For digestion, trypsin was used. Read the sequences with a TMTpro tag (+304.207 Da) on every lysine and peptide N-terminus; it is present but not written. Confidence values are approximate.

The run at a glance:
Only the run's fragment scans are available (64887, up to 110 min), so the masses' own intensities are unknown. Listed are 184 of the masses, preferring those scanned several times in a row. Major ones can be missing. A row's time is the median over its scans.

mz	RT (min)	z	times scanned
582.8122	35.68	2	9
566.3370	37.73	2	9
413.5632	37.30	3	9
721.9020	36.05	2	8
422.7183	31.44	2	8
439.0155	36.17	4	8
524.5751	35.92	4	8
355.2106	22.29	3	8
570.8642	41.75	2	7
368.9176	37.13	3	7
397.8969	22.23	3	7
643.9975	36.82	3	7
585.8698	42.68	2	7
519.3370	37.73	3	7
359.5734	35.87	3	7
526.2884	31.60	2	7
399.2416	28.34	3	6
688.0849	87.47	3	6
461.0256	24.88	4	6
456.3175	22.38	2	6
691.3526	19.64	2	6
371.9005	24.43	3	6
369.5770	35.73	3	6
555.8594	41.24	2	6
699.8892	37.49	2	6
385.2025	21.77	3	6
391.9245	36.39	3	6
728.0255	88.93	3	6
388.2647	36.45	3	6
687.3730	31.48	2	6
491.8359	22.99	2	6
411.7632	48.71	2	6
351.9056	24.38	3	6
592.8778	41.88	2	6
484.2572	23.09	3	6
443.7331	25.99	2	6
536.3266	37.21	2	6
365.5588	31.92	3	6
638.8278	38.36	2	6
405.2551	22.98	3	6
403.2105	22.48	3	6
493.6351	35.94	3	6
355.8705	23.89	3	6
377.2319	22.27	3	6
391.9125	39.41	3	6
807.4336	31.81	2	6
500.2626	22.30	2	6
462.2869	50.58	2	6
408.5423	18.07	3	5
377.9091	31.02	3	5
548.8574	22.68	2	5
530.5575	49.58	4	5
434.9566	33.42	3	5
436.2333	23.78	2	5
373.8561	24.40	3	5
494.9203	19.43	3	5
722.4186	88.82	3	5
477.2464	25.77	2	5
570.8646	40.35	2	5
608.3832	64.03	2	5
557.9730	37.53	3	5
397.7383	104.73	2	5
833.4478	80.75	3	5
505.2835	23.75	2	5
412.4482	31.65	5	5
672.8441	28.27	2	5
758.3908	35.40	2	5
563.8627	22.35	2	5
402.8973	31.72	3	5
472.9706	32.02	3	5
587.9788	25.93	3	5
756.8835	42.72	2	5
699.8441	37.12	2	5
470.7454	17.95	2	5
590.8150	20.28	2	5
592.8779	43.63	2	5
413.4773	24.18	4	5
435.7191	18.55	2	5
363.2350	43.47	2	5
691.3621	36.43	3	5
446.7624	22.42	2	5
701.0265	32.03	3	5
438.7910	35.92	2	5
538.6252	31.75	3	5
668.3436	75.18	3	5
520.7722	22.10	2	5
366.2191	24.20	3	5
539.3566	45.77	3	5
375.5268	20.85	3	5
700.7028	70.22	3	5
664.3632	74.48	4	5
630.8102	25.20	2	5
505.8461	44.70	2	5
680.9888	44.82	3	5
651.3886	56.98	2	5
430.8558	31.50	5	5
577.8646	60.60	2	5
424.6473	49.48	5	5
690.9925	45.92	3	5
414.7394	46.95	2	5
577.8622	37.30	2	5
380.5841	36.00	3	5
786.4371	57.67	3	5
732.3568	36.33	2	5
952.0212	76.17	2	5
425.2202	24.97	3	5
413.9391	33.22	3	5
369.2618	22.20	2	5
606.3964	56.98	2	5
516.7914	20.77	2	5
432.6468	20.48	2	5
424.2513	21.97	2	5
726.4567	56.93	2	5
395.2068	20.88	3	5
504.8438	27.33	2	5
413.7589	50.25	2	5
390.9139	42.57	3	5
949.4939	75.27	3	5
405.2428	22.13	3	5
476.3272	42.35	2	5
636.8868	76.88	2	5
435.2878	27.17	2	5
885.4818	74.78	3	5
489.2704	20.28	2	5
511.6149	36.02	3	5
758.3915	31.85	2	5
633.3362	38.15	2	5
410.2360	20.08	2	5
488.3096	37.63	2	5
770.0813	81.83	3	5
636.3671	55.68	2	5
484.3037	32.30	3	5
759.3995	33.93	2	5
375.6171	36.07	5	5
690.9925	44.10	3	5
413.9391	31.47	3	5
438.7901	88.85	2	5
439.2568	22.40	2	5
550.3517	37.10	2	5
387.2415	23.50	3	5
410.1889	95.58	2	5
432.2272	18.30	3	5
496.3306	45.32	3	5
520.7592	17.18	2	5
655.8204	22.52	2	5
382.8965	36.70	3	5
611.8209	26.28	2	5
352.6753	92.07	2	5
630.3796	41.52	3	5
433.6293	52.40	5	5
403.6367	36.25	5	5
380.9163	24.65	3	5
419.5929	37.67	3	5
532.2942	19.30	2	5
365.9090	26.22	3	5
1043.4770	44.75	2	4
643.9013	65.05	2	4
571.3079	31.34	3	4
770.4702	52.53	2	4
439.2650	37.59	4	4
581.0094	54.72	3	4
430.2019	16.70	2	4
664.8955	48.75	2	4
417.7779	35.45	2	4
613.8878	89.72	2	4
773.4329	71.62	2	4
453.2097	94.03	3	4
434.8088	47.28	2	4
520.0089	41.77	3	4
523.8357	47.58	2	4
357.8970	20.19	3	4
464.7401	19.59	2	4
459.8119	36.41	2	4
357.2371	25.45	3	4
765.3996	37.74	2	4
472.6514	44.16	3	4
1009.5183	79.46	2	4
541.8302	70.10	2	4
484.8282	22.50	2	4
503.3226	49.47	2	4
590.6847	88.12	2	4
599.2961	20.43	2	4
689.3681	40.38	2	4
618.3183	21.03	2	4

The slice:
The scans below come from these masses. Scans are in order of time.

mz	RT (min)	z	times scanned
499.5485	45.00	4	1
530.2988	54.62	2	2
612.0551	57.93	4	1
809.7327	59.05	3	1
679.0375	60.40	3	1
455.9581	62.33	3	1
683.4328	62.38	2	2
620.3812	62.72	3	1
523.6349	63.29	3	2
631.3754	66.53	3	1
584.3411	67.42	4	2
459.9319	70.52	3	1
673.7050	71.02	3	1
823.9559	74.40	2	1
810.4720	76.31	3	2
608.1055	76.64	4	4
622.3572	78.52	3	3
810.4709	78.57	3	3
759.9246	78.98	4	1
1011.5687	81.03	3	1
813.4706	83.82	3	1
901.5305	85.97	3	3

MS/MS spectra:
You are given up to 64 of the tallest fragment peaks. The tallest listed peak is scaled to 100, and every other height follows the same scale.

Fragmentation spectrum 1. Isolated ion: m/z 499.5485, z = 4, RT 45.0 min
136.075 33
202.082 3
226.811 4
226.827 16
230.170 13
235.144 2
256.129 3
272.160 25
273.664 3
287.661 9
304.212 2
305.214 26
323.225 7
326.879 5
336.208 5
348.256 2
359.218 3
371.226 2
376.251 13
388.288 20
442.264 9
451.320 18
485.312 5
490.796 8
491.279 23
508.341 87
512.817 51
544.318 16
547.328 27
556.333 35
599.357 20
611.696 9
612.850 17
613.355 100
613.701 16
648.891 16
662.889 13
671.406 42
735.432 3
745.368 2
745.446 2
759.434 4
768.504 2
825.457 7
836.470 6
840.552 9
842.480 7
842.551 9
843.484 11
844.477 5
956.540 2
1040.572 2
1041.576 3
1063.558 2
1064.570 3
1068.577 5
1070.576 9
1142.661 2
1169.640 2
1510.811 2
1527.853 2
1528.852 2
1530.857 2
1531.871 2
Annotation: 451.320 y1 +K, 508.341 y2 +G, 671.406 y3 +Y, 336.208 y3^2, 376.251 b1 +A, 491.279 b2 +D, 512.817 b4^2 +TK, 556.333 b5^2 +S, 613.355 b6^2 +N, 662.889 b7^2 +V, 547.328 b5-H2O^2, 348.256 a1, 202.082 int(SN), 735.432 int(TKSN), 136.075 Imm-Y, 305.214 tag ion
Leading candidate: ADTKSNVYGK, very strong

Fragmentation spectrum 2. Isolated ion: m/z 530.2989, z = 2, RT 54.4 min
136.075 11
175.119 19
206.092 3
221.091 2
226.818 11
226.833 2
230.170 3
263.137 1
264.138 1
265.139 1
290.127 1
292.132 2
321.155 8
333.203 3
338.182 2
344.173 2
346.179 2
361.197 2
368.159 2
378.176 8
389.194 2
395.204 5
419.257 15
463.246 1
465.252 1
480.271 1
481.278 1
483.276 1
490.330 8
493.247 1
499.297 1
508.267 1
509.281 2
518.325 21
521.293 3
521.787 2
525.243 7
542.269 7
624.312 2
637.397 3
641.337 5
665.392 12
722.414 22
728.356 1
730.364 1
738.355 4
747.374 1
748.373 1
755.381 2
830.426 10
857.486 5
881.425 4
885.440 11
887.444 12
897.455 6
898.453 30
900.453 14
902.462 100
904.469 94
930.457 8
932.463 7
Annotation: 175.119 y1 +R, 338.182 y2 +Y, 395.204 y3 +G, 542.269 y4 +F, 518.325 b3 +VGG, 665.392 b4 +F, 722.414 b5 +G, 321.155 y2-NH3, 378.176 y3-NH3, 525.243 y4-NH3, 490.330 a3, 637.397 a4, 521.293 p-H2O^2, 521.787 p-NH3^2, 368.159 int(FGY), 136.075 Imm-Y
Leading candidate: VGGFGYR, weak; alternatively VGGGFYR, very weak

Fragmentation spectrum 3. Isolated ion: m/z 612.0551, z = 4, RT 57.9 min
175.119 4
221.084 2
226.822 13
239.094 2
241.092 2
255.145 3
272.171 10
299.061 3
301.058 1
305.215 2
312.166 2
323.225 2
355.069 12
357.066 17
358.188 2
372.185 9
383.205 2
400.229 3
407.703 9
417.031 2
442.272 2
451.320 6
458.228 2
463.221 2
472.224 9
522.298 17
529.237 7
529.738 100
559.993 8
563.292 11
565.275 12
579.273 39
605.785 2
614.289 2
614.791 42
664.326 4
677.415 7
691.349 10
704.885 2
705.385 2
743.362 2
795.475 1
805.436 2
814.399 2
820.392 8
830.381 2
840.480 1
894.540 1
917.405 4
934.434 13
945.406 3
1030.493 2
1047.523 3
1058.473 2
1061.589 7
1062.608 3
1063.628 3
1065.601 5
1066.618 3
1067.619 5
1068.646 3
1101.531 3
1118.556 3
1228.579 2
Annotation: 175.119 y1 +R, 272.171 y2 +P, 400.229 y3 +Q, 563.292 y4 +Y, 691.349 y5 +Q, 820.392 y6 +E, 934.434 y7 +N, 1047.523 y8 +L, 1118.556 y9 +A, 442.272 b1 +H, 743.362 b4 +DGE, 372.185 b4^2, 814.399 b5 +A, 407.703 b5^2, 472.224 b6^2 +E, 1058.473 b7 +D, 529.738 b7^2, 579.273 b8^2 +V, 1228.579 b9 +A, 614.791 b9^2, 664.326 b10^2 +V, 255.145 y2-NH3, 383.205 y3-NH3, 917.405 y7-NH3, 1030.493 y8-NH3, 1101.531 y9-NH3, 463.221 b6-H2O^2, 605.785 b9-H2O^2, 305.215 tag ion
Leading candidate: HDGEAEDVAVALNEQYQPR, very strong

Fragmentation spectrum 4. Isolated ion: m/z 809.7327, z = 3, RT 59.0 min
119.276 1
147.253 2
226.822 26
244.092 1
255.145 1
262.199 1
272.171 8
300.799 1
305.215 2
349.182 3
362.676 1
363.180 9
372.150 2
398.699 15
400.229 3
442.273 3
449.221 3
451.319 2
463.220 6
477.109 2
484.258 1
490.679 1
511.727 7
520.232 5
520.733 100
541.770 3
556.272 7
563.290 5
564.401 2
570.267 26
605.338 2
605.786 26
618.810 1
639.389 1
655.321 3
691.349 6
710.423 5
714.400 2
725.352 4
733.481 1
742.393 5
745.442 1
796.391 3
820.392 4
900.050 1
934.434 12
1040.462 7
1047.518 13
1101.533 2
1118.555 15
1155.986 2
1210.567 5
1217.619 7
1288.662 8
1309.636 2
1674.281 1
Against scan 3, this peptide measures about 18.02 Da lighter. Shared peaks include scan 3's y2, y3, y4, y5, y6, y7, y8 and y9. Moved by the same mass, divided by the ion's charge: scan 3's b4 to 725.352, b4^2 to 363.180, b5 to 796.391, b5^2 to 398.699, b6^2 to 463.220.
Annotation: 272.171 y2 +PR, 400.229 y3 +Q, 563.290 y4 +Y, 691.349 y5 +Q, 820.392 y6 +E, 934.434 y7 +N, 1047.518 y8 +L, 1118.555 y9 +A, 1217.619 y10 +V, 1288.662 y11 +A, 442.273 b1 +H, 725.352 b4 +D[Dehydrated]GE, 363.180 b4^2, 796.391 b5 +A, 398.699 b5^2, 463.220 b6^2 +E, 1040.462 b7 +D, 520.733 b7^2, 570.267 b8^2 +V, 1210.567 b9 +A, 605.786 b9^2, 1309.636 b10 +V, 655.321 b10^2, 255.145 y2-NH3, 1101.533 y9-NH3, 511.727 b7-H2O^2, 244.092 int(NE), 372.150 int(NEQ), 305.215 tag ion
Leading candidate: HD[Dehydrated]GEAEDVAVALNEQYQPR, weak; alternatively HDGE[Dehydrated]AEDVAVALNEQYQPR, very weak

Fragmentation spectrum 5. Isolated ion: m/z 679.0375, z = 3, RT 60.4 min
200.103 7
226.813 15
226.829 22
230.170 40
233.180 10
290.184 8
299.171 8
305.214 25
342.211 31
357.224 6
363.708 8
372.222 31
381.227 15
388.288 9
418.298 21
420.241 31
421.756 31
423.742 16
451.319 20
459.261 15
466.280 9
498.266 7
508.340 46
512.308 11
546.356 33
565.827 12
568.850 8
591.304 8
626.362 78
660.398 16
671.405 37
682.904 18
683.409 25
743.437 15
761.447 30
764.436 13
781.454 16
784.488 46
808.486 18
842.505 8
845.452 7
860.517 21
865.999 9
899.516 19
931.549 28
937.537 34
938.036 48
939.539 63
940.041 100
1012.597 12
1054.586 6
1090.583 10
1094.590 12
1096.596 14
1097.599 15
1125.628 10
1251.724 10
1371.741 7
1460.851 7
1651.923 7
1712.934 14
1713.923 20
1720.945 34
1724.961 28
Annotation: 845.452 y7, 418.298 b1 +L, 546.356 b2 +Q, 683.409 b3 +H, 342.211 b3^2, 423.742 b4^2 +Y, 459.261 b5^2 +A, 357.224 y3-CH4SO, 781.454 y7-CH4SO, 1054.586 y10-CH4SO, 1125.628 y11-CH4SO, 305.214 tag ion
Leading candidate: LQHYAATTPIVDM[Oxidation]VR, strong
Further peaks fit a co-eluting peptide: DGNKLDLYGK/3 at m/z 679.07, with 451.319 y1, 508.340 y2, 591.304 b3, 671.405 y3, 784.488 y4, 899.516 y5, 1012.597 y6, 1251.724 b6

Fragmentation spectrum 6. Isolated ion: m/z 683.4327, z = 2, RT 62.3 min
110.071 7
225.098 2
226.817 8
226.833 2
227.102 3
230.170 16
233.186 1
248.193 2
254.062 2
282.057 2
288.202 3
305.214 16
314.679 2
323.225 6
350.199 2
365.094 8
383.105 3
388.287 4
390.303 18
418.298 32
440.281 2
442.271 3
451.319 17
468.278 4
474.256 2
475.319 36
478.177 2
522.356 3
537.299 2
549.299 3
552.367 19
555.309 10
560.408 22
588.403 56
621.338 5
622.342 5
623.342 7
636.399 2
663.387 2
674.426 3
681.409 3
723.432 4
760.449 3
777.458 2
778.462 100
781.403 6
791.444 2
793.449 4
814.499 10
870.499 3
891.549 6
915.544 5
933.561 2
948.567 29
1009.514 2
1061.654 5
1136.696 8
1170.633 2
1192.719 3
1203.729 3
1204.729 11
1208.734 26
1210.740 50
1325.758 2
Annotation: 451.319 y1 +K, 552.367 y2 +T, 681.409 y3 +E, 778.462 y4 +P, 891.549 y5 +L, 948.567 y6 +G, 418.298 b1 +I, 475.319 b2 +G, 588.403 b3 +L, 814.499 b5 +PE, 915.544 b6 +T, 760.449 y4-H2O, 390.303 a1, 560.408 a3, 674.426 p-H2O^2, 227.102 int(PE), 305.214 tag ion
Leading candidate: IGLPETK, very strong

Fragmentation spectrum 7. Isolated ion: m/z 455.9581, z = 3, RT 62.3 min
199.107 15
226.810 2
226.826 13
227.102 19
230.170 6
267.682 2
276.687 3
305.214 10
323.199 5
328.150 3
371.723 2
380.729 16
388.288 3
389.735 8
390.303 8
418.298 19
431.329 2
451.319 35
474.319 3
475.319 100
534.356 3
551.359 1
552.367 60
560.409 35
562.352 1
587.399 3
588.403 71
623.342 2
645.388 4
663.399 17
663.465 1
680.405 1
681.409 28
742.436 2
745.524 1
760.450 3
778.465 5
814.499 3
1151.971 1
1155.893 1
Same neutral mass as scan 6, in a different charge state and at about the same time. The peaks in common include that scan's b1, b2, b3, b5, y1, y2, y3 and y4.
Annotation: 451.319 y1 +K, 552.367 y2 +T, 276.687 y2^2, 681.409 y3 +E, 778.465 y4 +P, 389.735 y4^2, 418.298 b1 +I, 475.319 b2 +G, 588.403 b3 +L, 814.499 b5 +PE, 534.356 y2-H2O, 267.682 y2-H2O^2, 663.399 y3-H2O, 760.450 y4-H2O, 380.729 y4-H2O^2, 390.303 a1, 560.409 a3, 199.107 int(PE-CO), 227.102 int(PE), 328.150 int(PET), 305.214 tag ion
Leading candidate: IGLPETK, very strong

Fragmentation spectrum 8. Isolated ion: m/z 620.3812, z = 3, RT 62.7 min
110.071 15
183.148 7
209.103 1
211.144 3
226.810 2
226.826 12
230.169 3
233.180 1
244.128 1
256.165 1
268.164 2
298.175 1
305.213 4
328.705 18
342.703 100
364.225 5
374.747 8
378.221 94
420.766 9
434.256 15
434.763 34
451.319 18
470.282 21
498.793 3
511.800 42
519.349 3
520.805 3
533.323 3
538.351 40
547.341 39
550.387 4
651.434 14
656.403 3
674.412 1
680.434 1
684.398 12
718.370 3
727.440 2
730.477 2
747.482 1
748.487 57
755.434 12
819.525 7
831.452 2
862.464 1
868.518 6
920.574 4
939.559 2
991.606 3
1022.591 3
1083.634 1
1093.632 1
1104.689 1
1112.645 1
Annotation: 451.319 y1 +K, 538.351 y2 +S, 651.434 y3 +L, 748.487 y4 +P, 374.747 y4^2, 819.525 y5 +A, 920.574 y6 +T, 991.606 y7 +A, 1104.689 y8 +L, 434.256 b1 +E, 547.341 b2 +I, 684.398 b3 +H, 342.703 b3^2, 755.434 b4 +A, 378.221 b4^2, 868.518 b5 +L, 434.763 b5^2, 939.559 b6 +A, 470.282 b6^2, 520.805 b7^2 +T, 730.477 y4-H2O, 1022.591 b7-H2O, 511.800 b7-H2O^2, 1093.632 b8-H2O, 519.349 a2, 656.403 a3, 727.440 a4, 183.148 int(PL-CO), 209.103 int(HA), 211.144 int(PL), 244.128 int(ATA), 256.165 int(ALA), 298.175 int(PLS), 110.071 Imm-H, 305.213 tag ion
Leading candidate: EIHALATAPLSK, very strong

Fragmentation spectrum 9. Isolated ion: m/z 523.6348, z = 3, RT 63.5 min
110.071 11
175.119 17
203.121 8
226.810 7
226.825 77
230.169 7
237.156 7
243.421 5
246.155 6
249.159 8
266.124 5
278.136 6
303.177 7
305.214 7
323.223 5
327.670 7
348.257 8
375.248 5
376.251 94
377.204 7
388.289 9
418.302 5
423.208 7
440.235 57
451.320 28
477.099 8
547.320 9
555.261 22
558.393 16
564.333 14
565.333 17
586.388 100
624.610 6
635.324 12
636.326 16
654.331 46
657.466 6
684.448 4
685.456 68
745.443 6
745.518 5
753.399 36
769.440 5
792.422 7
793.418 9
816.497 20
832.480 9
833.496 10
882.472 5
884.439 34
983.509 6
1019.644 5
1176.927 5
Annotation: 175.119 y1 +R, 303.177 y2 +Q, 440.235 y3 +H, 555.261 y4 +D, 278.136 y4^2, 654.331 y5 +V, 327.670 y5^2, 753.399 y6 +V, 377.204 y6^2, 884.439 y7 +M, 983.509 y8 +V, 376.251 b1 +A, 586.388 b3 +PL, 685.456 b4 +V, 816.497 b5 +M, 423.208 y3-NH3, 636.326 y5-H2O, 348.257 a1, 558.393 a3, 657.466 a4, 266.124 int(HQ), 110.071 Imm-H, 305.214 tag ion
Leading candidate: APLVMVVDHQR, very strong

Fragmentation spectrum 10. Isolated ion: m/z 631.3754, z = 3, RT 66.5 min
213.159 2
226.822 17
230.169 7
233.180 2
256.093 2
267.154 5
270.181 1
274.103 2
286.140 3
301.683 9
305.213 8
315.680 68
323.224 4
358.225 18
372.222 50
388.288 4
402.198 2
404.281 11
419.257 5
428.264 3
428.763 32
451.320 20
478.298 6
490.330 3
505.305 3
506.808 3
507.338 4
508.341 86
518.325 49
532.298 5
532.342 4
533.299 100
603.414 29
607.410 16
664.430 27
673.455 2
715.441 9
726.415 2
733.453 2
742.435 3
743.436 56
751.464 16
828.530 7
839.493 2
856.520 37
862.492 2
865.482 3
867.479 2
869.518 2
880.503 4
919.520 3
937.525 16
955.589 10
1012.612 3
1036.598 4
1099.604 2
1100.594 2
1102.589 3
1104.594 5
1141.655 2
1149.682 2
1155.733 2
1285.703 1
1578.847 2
Annotation: 451.320 y1 +K, 508.341 y2 +G, 607.410 y3 +V, 664.430 y4 +G, 751.464 y5 +S, 880.503 y6 +E, 937.525 y7 +G, 1036.598 y8 +V, 1149.682 y9 +L, 419.257 b1 +N, 533.299 b2 +N, 743.436 b4 +PL, 856.520 b5 +L, 955.589 b6 +V, 1012.612 b7 +G, 1141.655 b8 +E, 1285.703 b10 +SG, 490.330 y2-H2O, 733.453 y5-H2O, 862.492 y6-H2O, 919.520 y7-H2O, 726.415 b4-NH3, 839.493 b5-NH3, 505.305 a2, 715.441 a4, 828.530 a5, 213.159 int(LV), 256.093 int(GES-H2O), 270.181 int(LVG), 274.103 int(GES), 286.140 int(VGE), 305.213 tag ion
Leading candidate: NNPLLVGESGVGK, very strong

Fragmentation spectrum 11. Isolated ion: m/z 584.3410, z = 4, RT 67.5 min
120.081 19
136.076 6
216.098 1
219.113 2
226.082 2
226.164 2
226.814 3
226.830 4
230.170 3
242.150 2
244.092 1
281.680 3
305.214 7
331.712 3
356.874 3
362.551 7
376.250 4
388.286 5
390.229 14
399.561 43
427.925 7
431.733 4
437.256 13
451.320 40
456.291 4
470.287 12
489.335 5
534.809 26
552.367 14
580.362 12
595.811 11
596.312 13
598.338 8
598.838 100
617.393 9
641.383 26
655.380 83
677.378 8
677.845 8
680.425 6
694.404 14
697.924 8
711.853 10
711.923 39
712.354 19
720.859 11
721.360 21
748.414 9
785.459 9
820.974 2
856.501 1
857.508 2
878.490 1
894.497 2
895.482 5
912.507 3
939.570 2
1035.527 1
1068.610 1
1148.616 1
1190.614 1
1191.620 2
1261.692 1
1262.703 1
Annotation: 451.320 y1 +K, 226.164 y1^2, 580.362 y2 +E, 694.404 y3 +N, 912.507 y5 +FA, 939.570 b5, 470.287 b5^2, 1068.610 b6 +E, 534.809 b6^2, 356.874 b6^3, 598.838 b7^2 +Q, 399.561 b7^3, 655.380 b8^2 +L, 437.256 b8^3, 711.923 b9^2 +L, 785.459 b10^2 +F, 820.974 b11^2 +A, 281.680 y2-H2O^2, 677.378 y3-NH3, 748.414 y4-NH3, 894.497 y5-H2O, 895.482 y5-NH3, 216.098 int(NE-CO), 219.113 int(FA), 226.082 int(NE-H2O), 242.150 int(QL), 244.092 int(NE), 120.081 Imm-F, 305.214 tag ion
Leading candidate: IRDLHEQLLFANEK, very strong

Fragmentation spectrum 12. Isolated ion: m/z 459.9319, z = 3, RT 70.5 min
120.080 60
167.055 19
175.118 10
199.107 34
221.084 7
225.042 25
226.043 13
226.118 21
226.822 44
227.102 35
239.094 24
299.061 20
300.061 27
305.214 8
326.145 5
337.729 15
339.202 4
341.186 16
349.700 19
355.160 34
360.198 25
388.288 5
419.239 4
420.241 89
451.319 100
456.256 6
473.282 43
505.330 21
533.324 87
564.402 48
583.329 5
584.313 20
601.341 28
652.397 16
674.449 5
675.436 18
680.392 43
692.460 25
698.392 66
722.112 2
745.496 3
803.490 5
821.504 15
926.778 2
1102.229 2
Annotation: 175.118 y1 +R, 360.198 y3 +GQ, 473.282 y4 +I, 601.341 y5 +Q, 698.392 y6 +P, 349.700 y6^2, 420.241 b1 +D, 533.324 b2 +L, 680.392 b3 +F, 456.256 y4-NH3, 584.313 y5-NH3, 341.186 y6-NH3^2, 505.330 a2, 652.397 a3, 226.118 int(PQ), 339.202 int(PQI), 120.080 Imm-F, 305.214 tag ion
Leading candidate: DLFPQIGQR, very strong

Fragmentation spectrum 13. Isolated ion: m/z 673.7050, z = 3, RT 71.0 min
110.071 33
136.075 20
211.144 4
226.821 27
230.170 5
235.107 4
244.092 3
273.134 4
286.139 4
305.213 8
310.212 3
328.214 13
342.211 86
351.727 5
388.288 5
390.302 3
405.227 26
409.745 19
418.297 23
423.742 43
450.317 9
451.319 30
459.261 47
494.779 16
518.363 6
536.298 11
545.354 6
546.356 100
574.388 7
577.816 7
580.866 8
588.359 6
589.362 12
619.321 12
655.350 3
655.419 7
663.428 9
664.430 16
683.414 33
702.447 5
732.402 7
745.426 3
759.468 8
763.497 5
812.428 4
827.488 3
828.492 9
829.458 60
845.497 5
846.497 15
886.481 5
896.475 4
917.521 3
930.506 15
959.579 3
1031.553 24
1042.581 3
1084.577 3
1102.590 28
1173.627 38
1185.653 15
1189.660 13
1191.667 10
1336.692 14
Compared with scan 5, the neutral mass is about 16.00 Da lighter. Shared peaks include scan 5's b1, b2, b3, b3^2, b4^2 and b5^2. Moved by the same mass: that scan's y7 to 829.458.
Annotation: 405.227 y3 +MVR, 619.321 y5 +VD, 732.402 y6 +I, 829.458 y7 +P, 930.506 y8 +T, 1031.553 y9 +T, 1102.590 y10 +A, 1173.627 y11 +A, 1336.692 y12 +Y, 418.297 b1 +L, 546.356 b2 +Q, 683.414 b3 +H, 342.211 b3^2, 423.742 b4^2 +Y, 917.521 b5 +A, 459.261 b5^2, 494.779 b6^2 +A, 812.428 y7-NH3, 1084.577 y10-H2O, 536.298 b7-H2O^2, 390.302 a1, 518.363 a2, 655.419 a3, 211.144 int(PI), 235.107 int(YA), 310.212 int(PIV), 655.350 int(PIVDMV), 110.071 Imm-H, 136.075 Imm-Y, 305.213 tag ion
Leading candidate: LQHYAATTPIVDMVR, very strong

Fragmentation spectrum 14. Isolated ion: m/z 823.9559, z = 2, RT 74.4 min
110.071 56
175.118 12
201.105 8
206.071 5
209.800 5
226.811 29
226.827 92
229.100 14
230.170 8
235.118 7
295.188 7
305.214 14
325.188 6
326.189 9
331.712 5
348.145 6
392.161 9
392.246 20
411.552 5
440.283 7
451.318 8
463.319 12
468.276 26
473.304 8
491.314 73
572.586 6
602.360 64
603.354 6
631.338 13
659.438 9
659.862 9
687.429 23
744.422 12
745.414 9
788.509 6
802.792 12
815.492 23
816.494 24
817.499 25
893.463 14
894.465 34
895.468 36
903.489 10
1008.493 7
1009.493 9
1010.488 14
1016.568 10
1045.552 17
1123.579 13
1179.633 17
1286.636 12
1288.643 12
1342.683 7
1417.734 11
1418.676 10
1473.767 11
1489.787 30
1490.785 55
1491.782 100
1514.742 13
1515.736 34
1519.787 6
Annotation: 175.118 y1 +R, 602.360 y5, 903.489 y8 +SVD, 1016.568 y9 +I, 1179.633 y10 +Y, 468.276 b1 +Y, 631.338 b2 +Y, 744.422 b3 +I, 1045.552 b6 +SVD, 440.283 a1, 305.214 tag ion
Leading candidate: YYISVDTLNVR, very strong

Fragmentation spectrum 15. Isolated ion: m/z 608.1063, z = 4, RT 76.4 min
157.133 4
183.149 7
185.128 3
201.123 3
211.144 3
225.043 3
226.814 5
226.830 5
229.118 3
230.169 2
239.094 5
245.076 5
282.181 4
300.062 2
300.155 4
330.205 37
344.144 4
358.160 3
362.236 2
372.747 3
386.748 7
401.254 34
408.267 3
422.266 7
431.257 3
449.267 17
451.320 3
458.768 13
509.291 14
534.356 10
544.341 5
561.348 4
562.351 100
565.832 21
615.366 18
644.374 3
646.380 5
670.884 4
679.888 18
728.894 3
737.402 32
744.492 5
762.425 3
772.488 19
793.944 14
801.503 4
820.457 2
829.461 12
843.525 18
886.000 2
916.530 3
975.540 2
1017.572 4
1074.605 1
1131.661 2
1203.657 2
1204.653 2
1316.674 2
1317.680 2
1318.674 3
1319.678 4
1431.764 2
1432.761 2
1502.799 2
Annotation: 372.747 y3^2 +HKR, 801.503 y4 +G, 401.254 y4^2, 916.530 y5 +D, 458.768 y5^2, 1017.572 y6 +T, 509.291 y6^2, 565.832 y7^2 +I, 615.366 y8^2 +V, 679.888 y9^2 +E, 737.402 y10^2 +D, 793.944 y11^2 +L, 829.461 y12^2 +A, 886.000 y13^2 +I, 362.236 b1 +G, 449.267 b2 +S, 562.351 b3 +L, 772.488 b5 +PI, 843.525 b6 +A, 670.884 y9-H2O^2, 728.894 y10-NH3^2, 820.457 y12-H2O^2, 431.257 b2-H2O, 544.341 b3-H2O, 534.356 a3, 744.492 a5, 157.133 int(IA-CO), 183.149 int(LP-CO), 185.128 int(IA), 201.123 int(SL), 211.144 int(LP), 229.118 int(LD), 245.076 int(DE), 282.181 int(PIA), 300.155 int(ALD), 344.144 int(DEV), 358.160 int(LDE)
Leading candidate: GSLPIALDEVITDGHKR, very strong

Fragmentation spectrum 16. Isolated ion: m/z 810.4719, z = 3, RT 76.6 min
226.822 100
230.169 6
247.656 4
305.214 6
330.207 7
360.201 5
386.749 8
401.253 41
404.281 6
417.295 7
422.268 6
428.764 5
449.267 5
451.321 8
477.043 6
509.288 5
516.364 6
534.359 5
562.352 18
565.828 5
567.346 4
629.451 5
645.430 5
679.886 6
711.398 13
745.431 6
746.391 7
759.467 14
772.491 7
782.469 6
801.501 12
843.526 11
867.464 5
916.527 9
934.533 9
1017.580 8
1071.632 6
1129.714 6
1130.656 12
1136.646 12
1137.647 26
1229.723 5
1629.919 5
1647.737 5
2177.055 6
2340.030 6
Same neutral mass as scan 15, at another charge and at about the same time. Recurring here: scan 15's b6, y4, y4^2, y5, y6, y6^2, y7^2 and y9^2.
Annotation: 801.501 y4, 401.253 y4^2, 916.527 y5 +D, 1017.580 y6 +T, 509.288 y6^2, 1130.656 y7 +I, 565.828 y7^2, 1229.723 y8 +V, 679.886 y9^2 +E, 934.533 y14^2, 449.267 b2 +GS, 562.352 b3 +L, 772.491 b5 +PI, 843.526 b6 +A, 1071.632 b8 +LD, 534.359 a3, 305.214 tag ion
Leading candidate: GSLPIALDEVITDGHKR, very strong

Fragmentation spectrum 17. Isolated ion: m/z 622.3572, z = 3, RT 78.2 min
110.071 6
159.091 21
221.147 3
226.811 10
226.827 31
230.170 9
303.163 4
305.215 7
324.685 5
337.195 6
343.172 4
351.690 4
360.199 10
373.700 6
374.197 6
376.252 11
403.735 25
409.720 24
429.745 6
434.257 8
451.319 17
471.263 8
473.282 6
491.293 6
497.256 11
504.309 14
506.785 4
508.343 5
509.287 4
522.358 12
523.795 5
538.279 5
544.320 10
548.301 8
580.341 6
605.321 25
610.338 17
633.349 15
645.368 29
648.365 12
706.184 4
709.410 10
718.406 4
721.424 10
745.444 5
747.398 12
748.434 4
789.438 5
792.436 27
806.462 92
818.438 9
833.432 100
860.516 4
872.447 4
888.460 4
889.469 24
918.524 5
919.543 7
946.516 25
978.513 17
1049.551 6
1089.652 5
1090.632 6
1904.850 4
Annotation: 360.199 y3 +NAR, 497.256 y4 +H, 610.338 y5 +L, 709.410 y6 +V, 806.462 y7 +P, 403.735 y7^2, 919.543 y8 +L, 434.257 b1 +E, 548.301 b2 +N, 605.321 b3 +G, 718.406 b4 +L, 833.432 b5 +D, 946.516 b6 +L, 343.172 y3-NH3, 789.438 y7-NH3, 918.524 a6, 110.071 Imm-H, 305.215 tag ion
Leading candidate: ENGLDLLPVLHNAR, very strong
Further peaks fit a co-eluting peptide: AQENAAWFTALANR/3 at m/z 623.00, with 473.282 y4, 504.309 b2, 544.320 y5, 633.349 b3, 645.368 y6, 747.398 b4, 792.436 y7, 818.438 b5, 889.469 b6, 978.513 y8, 1049.551 y9

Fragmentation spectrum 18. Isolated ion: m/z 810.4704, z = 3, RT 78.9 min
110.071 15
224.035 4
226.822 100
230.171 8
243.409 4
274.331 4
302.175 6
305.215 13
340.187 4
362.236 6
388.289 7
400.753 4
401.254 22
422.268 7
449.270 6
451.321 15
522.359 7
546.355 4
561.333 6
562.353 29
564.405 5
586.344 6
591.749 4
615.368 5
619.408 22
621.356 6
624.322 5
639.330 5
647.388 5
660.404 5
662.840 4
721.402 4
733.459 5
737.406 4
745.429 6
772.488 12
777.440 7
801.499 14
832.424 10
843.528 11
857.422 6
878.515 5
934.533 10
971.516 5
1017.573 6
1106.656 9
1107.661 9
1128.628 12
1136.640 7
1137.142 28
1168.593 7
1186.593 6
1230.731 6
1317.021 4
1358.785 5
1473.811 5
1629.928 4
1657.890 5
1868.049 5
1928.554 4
The same precursor as scan 16, but 2 min later. Recurring here: that scan's b2, b3, b5, b6, y4, y4^2, y6 and y14^2.
Annotation: 801.499 y4, 401.254 y4^2, 1017.573 y6 +TD, 615.368 y8^2 +VI, 1358.785 y9 +E, 1473.811 y10 +D, 737.406 y10^2, 1657.890 y12 +AL, 1868.049 y14 +PI, 934.533 y14^2, 362.236 b1 +G, 449.270 b2 +S, 562.353 b3 +L, 772.488 b5 +PI, 843.528 b6 +A, 110.071 Imm-H, 305.215 tag ion
Leading candidate: GSLPIALDEVITDGHKR, very strong

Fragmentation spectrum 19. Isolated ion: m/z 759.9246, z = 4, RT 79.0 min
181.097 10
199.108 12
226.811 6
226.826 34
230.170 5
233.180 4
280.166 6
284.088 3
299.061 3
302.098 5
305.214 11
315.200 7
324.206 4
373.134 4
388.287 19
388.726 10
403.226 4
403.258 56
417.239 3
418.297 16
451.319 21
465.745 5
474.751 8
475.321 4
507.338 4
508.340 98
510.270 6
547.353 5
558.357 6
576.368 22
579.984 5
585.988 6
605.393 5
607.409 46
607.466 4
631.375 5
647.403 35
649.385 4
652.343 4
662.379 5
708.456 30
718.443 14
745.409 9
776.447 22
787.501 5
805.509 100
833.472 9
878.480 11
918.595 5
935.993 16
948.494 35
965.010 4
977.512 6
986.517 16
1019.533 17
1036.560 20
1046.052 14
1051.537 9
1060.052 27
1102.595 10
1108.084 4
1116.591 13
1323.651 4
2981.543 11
Annotation: 451.319 y1 +K, 508.340 y2 +G, 607.409 y3 +V, 708.456 y4 +T, 805.509 y5 +P, 403.258 y5^2, 918.595 y6 +I, 418.297 b1 +L, 475.321 b2 +G, 576.368 b3 +T, 647.403 b4 +A, 776.447 b5 +E, 833.472 b6 +G, 948.494 b7 +D, 1019.533 b8 +A, 1323.651 b10 +W[Trp->Kynurenin]N, 878.480 b11^2 +K, 935.993 b12^2 +D, 986.517 b13^2 +T, 1060.052 b14^2 +F, 1116.591 b15^2 +I, 787.501 y5-H2O, 558.357 b3-H2O, 977.512 b13-H2O^2, 1051.537 b14-NH3^2, 1108.084 b15-NH3^2, 181.097 int(PT-H2O), 199.108 int(PT), 284.088 int(EGD-H2O), 302.098 int(EGD), 373.134 int(AEGD), 547.353 int(NK), 631.375 int(KDT-H2O), 649.385 int(KDT), 662.379 int(NKD), 305.214 tag ion
Leading candidate: LGTAEGDAW[Trp->Kynurenin]NKDTFIPTVGK, strong

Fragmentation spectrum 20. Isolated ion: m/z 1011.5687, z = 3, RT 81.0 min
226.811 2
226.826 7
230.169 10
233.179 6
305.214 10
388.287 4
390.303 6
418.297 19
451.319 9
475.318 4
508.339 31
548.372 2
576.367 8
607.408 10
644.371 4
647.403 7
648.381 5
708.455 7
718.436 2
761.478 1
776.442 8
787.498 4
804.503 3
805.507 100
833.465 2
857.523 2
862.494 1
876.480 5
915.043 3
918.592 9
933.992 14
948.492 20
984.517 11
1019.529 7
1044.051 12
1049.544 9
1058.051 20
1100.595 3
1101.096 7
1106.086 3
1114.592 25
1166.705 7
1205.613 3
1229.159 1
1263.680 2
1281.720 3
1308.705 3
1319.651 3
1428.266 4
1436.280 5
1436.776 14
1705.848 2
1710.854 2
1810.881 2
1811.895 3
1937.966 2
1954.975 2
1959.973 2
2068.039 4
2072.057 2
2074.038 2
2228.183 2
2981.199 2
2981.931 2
Against scan 19, this peptide measures about 3.99 Da lighter. Shared peaks include that scan's b7, b8, y1, y2, y3, y4, y5 and y6. Shifted by that mass, divided by the ion's charge: scan 19's b10 to 1319.651, b11^2 to 876.480, b12^2 to 933.992, b13^2 to 984.517, b14^2 to 1058.051.
Annotation: 451.319 y1 +K, 508.339 y2 +G, 607.408 y3 +V, 708.455 y4 +T, 805.507 y5 +P, 918.592 y6 +I, 1166.705 y8 +TF, 857.523 y10^2 +KD, 1229.159 y17^2, 418.297 b1 +L, 475.318 b2 +G, 576.367 b3 +T, 647.403 b4 +A, 776.442 b5 +E, 833.465 b6 +G, 948.492 b7 +D, 1019.529 b8 +A, 1205.613 b9 +W, 1319.651 b10 +N, 876.480 b11^2 +K, 933.992 b12^2 +D, 984.517 b13^2 +T, 1058.051 b14^2 +F, 2228.183 b15 +I, 1114.592 b15^2, 787.498 y5-H2O, 1049.544 b14-NH3^2, 1106.086 b15-NH3^2, 390.303 a1, 548.372 a3, 305.214 tag ion
Leading candidate: LGTAEGDAWNKDTFIPTVGK, very strong

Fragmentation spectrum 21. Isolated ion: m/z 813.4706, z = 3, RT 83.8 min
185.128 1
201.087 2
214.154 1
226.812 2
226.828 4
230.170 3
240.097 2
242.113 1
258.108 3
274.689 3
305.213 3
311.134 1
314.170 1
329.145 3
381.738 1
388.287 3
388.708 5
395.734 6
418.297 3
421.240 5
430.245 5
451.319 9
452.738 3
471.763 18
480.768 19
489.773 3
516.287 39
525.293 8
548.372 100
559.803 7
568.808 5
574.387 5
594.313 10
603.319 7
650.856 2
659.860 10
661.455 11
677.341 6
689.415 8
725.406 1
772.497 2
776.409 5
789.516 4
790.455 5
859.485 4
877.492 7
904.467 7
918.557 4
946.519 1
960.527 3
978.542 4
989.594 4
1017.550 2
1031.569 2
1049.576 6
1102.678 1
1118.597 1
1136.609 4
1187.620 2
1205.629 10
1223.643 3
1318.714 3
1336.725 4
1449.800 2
Annotation: 451.319 y1 +K, 548.372 y2 +P, 274.689 y2^2, 661.455 y3 +L, 789.516 y4 +Q, 918.557 y5 +E, 989.594 y6 +A, 1102.678 y7 +L, 418.297 b1 +L, 574.387 b3 +GV, 689.415 b4 +D, 790.455 b5 +T, 877.492 b6 +S, 978.542 b7 +T, 1049.576 b8 +A, 1136.609 b9 +S, 1223.643 b10 +S, 1336.725 b11 +L, 1449.800 b12 +L, 859.485 b6-H2O, 960.527 b7-H2O, 1031.569 b8-H2O, 1118.597 b9-H2O, 1205.629 b10-H2O, 1318.714 b11-H2O, 185.128 int(LA), 201.087 int(AE), 240.097 int(EQ-H2O), 258.108 int(EQ), 311.134 int(AEQ-H2O), 314.170 int(LAE), 329.145 int(AEQ), 305.213 tag ion
Leading candidate: LGVDTSTASSLLAEQLPK, very strong

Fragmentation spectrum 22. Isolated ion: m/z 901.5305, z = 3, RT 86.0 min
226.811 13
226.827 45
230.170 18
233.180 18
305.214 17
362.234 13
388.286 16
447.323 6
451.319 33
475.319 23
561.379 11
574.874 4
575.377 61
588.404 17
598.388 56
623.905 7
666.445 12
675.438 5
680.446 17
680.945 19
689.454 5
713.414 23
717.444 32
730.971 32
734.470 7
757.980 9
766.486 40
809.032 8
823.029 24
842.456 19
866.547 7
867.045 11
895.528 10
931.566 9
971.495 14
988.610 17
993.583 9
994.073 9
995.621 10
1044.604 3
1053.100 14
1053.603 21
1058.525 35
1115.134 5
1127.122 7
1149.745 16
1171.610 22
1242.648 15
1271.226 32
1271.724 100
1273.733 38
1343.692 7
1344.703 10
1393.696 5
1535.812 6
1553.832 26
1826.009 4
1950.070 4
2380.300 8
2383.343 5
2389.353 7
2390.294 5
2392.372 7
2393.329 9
Annotation: 451.319 y1 +K, 598.388 y2 +F, 713.414 y3 +D, 842.456 y4 +E, 971.495 y5 +E, 1058.525 y6 +S, 1171.610 y7 +L, 1242.648 y8 +A, 1343.692 y9 +T, 1553.832 y11 +PL, 362.234 b1 +G, 475.319 b2 +L, 588.404 b3 +L, 717.444 b4 +E, 1149.745 b5 +K, 575.377 b5^2, 623.905 b6^2 +P, 680.446 b7^2 +L, 730.971 b8^2 +T, 766.486 b9^2 +A, 823.029 b10^2 +L, 866.547 b11^2 +S, 1053.100 b14^2 +EED, 1535.812 y11-H2O, 757.980 b9-NH3^2, 447.323 a2, 689.454 a4, 895.528 p-H2O^3, 675.438 int(LEK), 305.214 tag ion, 680.945 b7^2 13C, 867.045 b11^2 13C, 1053.603 b14^2 13C, 1344.703 y9 13C
Leading candidate: GLLEKPLTALSEEDFK, very strong

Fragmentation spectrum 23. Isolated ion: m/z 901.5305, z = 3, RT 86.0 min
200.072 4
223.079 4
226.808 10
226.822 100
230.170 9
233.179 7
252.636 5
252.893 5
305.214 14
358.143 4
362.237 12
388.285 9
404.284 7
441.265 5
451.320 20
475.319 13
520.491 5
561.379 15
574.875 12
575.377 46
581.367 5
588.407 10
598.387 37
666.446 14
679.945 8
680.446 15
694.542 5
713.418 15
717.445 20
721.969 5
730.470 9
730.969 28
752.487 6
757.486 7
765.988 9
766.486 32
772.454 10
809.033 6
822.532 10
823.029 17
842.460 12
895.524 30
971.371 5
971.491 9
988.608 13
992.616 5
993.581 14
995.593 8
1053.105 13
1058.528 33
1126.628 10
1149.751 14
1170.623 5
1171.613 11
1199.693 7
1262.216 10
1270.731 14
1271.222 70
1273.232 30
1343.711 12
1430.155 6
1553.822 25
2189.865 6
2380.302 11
The same precursor as scan 22 and at about the same time. Shared peaks include that scan's y2, y3, y4, y5, y6, y7, y9 and y11.
Annotation: 451.320 y1 +K, 598.387 y2 +F, 713.418 y3 +D, 842.460 y4 +E, 971.491 y5 +E, 1058.528 y6 +S, 1171.613 y7 +L, 1343.711 y9 +TA, 1553.822 y11 +PL, 993.581 y12^2 +K, 362.237 b1 +G, 475.319 b2 +L, 588.407 b3 +L, 717.445 b4 +E, 1149.751 b5 +K, 575.377 b5^2, 680.446 b7^2 +PL, 730.969 b8^2 +T, 766.486 b9^2 +A, 823.029 b10^2 +L, 995.593 b13^2 +SEE, 1053.105 b14^2 +D, 1126.628 b15^2 +F, 581.367 y2-NH3, 721.969 b8-H2O^2, 757.486 b9-H2O^2, 895.524 p-H2O^3, 305.214 tag ion
Leading candidate: GLLEKPLTALSEEDFK, very strong

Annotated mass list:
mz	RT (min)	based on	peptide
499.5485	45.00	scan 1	ADTKSNVYGK
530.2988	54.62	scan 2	VGGFGYR (only a guess)
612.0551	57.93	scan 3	HDGEAEDVAVALNEQYQPR
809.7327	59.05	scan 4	HD[Dehydrated]GEAEDVAVALNEQYQPR (site uncertain)
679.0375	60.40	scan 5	LQHYAATTPIVDM[Oxidation]VR
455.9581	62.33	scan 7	IGLPETK
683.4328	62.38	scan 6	IGLPETK
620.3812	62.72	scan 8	EIHALATAPLSK
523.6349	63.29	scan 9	APLVMVVDHQR
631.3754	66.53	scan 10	NNPLLVGESGVGK
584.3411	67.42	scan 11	IRDLHEQLLFANEK
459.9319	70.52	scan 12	DLFPQIGQR
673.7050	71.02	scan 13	LQHYAATTPIVDMVR
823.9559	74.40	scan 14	YYISVDTLNVR
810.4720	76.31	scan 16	GSLPIALDEVITDGHKR
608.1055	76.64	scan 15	GSLPIALDEVITDGHKR
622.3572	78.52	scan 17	ENGLDLLPVLHNAR
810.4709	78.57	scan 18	GSLPIALDEVITDGHKR
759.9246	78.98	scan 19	LGTAEGDAW[Trp->Kynurenin]NKDTFIPTVGK
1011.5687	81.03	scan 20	LGTAEGDAWNKDTFIPTVGK
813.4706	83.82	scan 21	LGVDTSTASSLLAEQLPK
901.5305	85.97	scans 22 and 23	GLLEKPLTALSEEDFK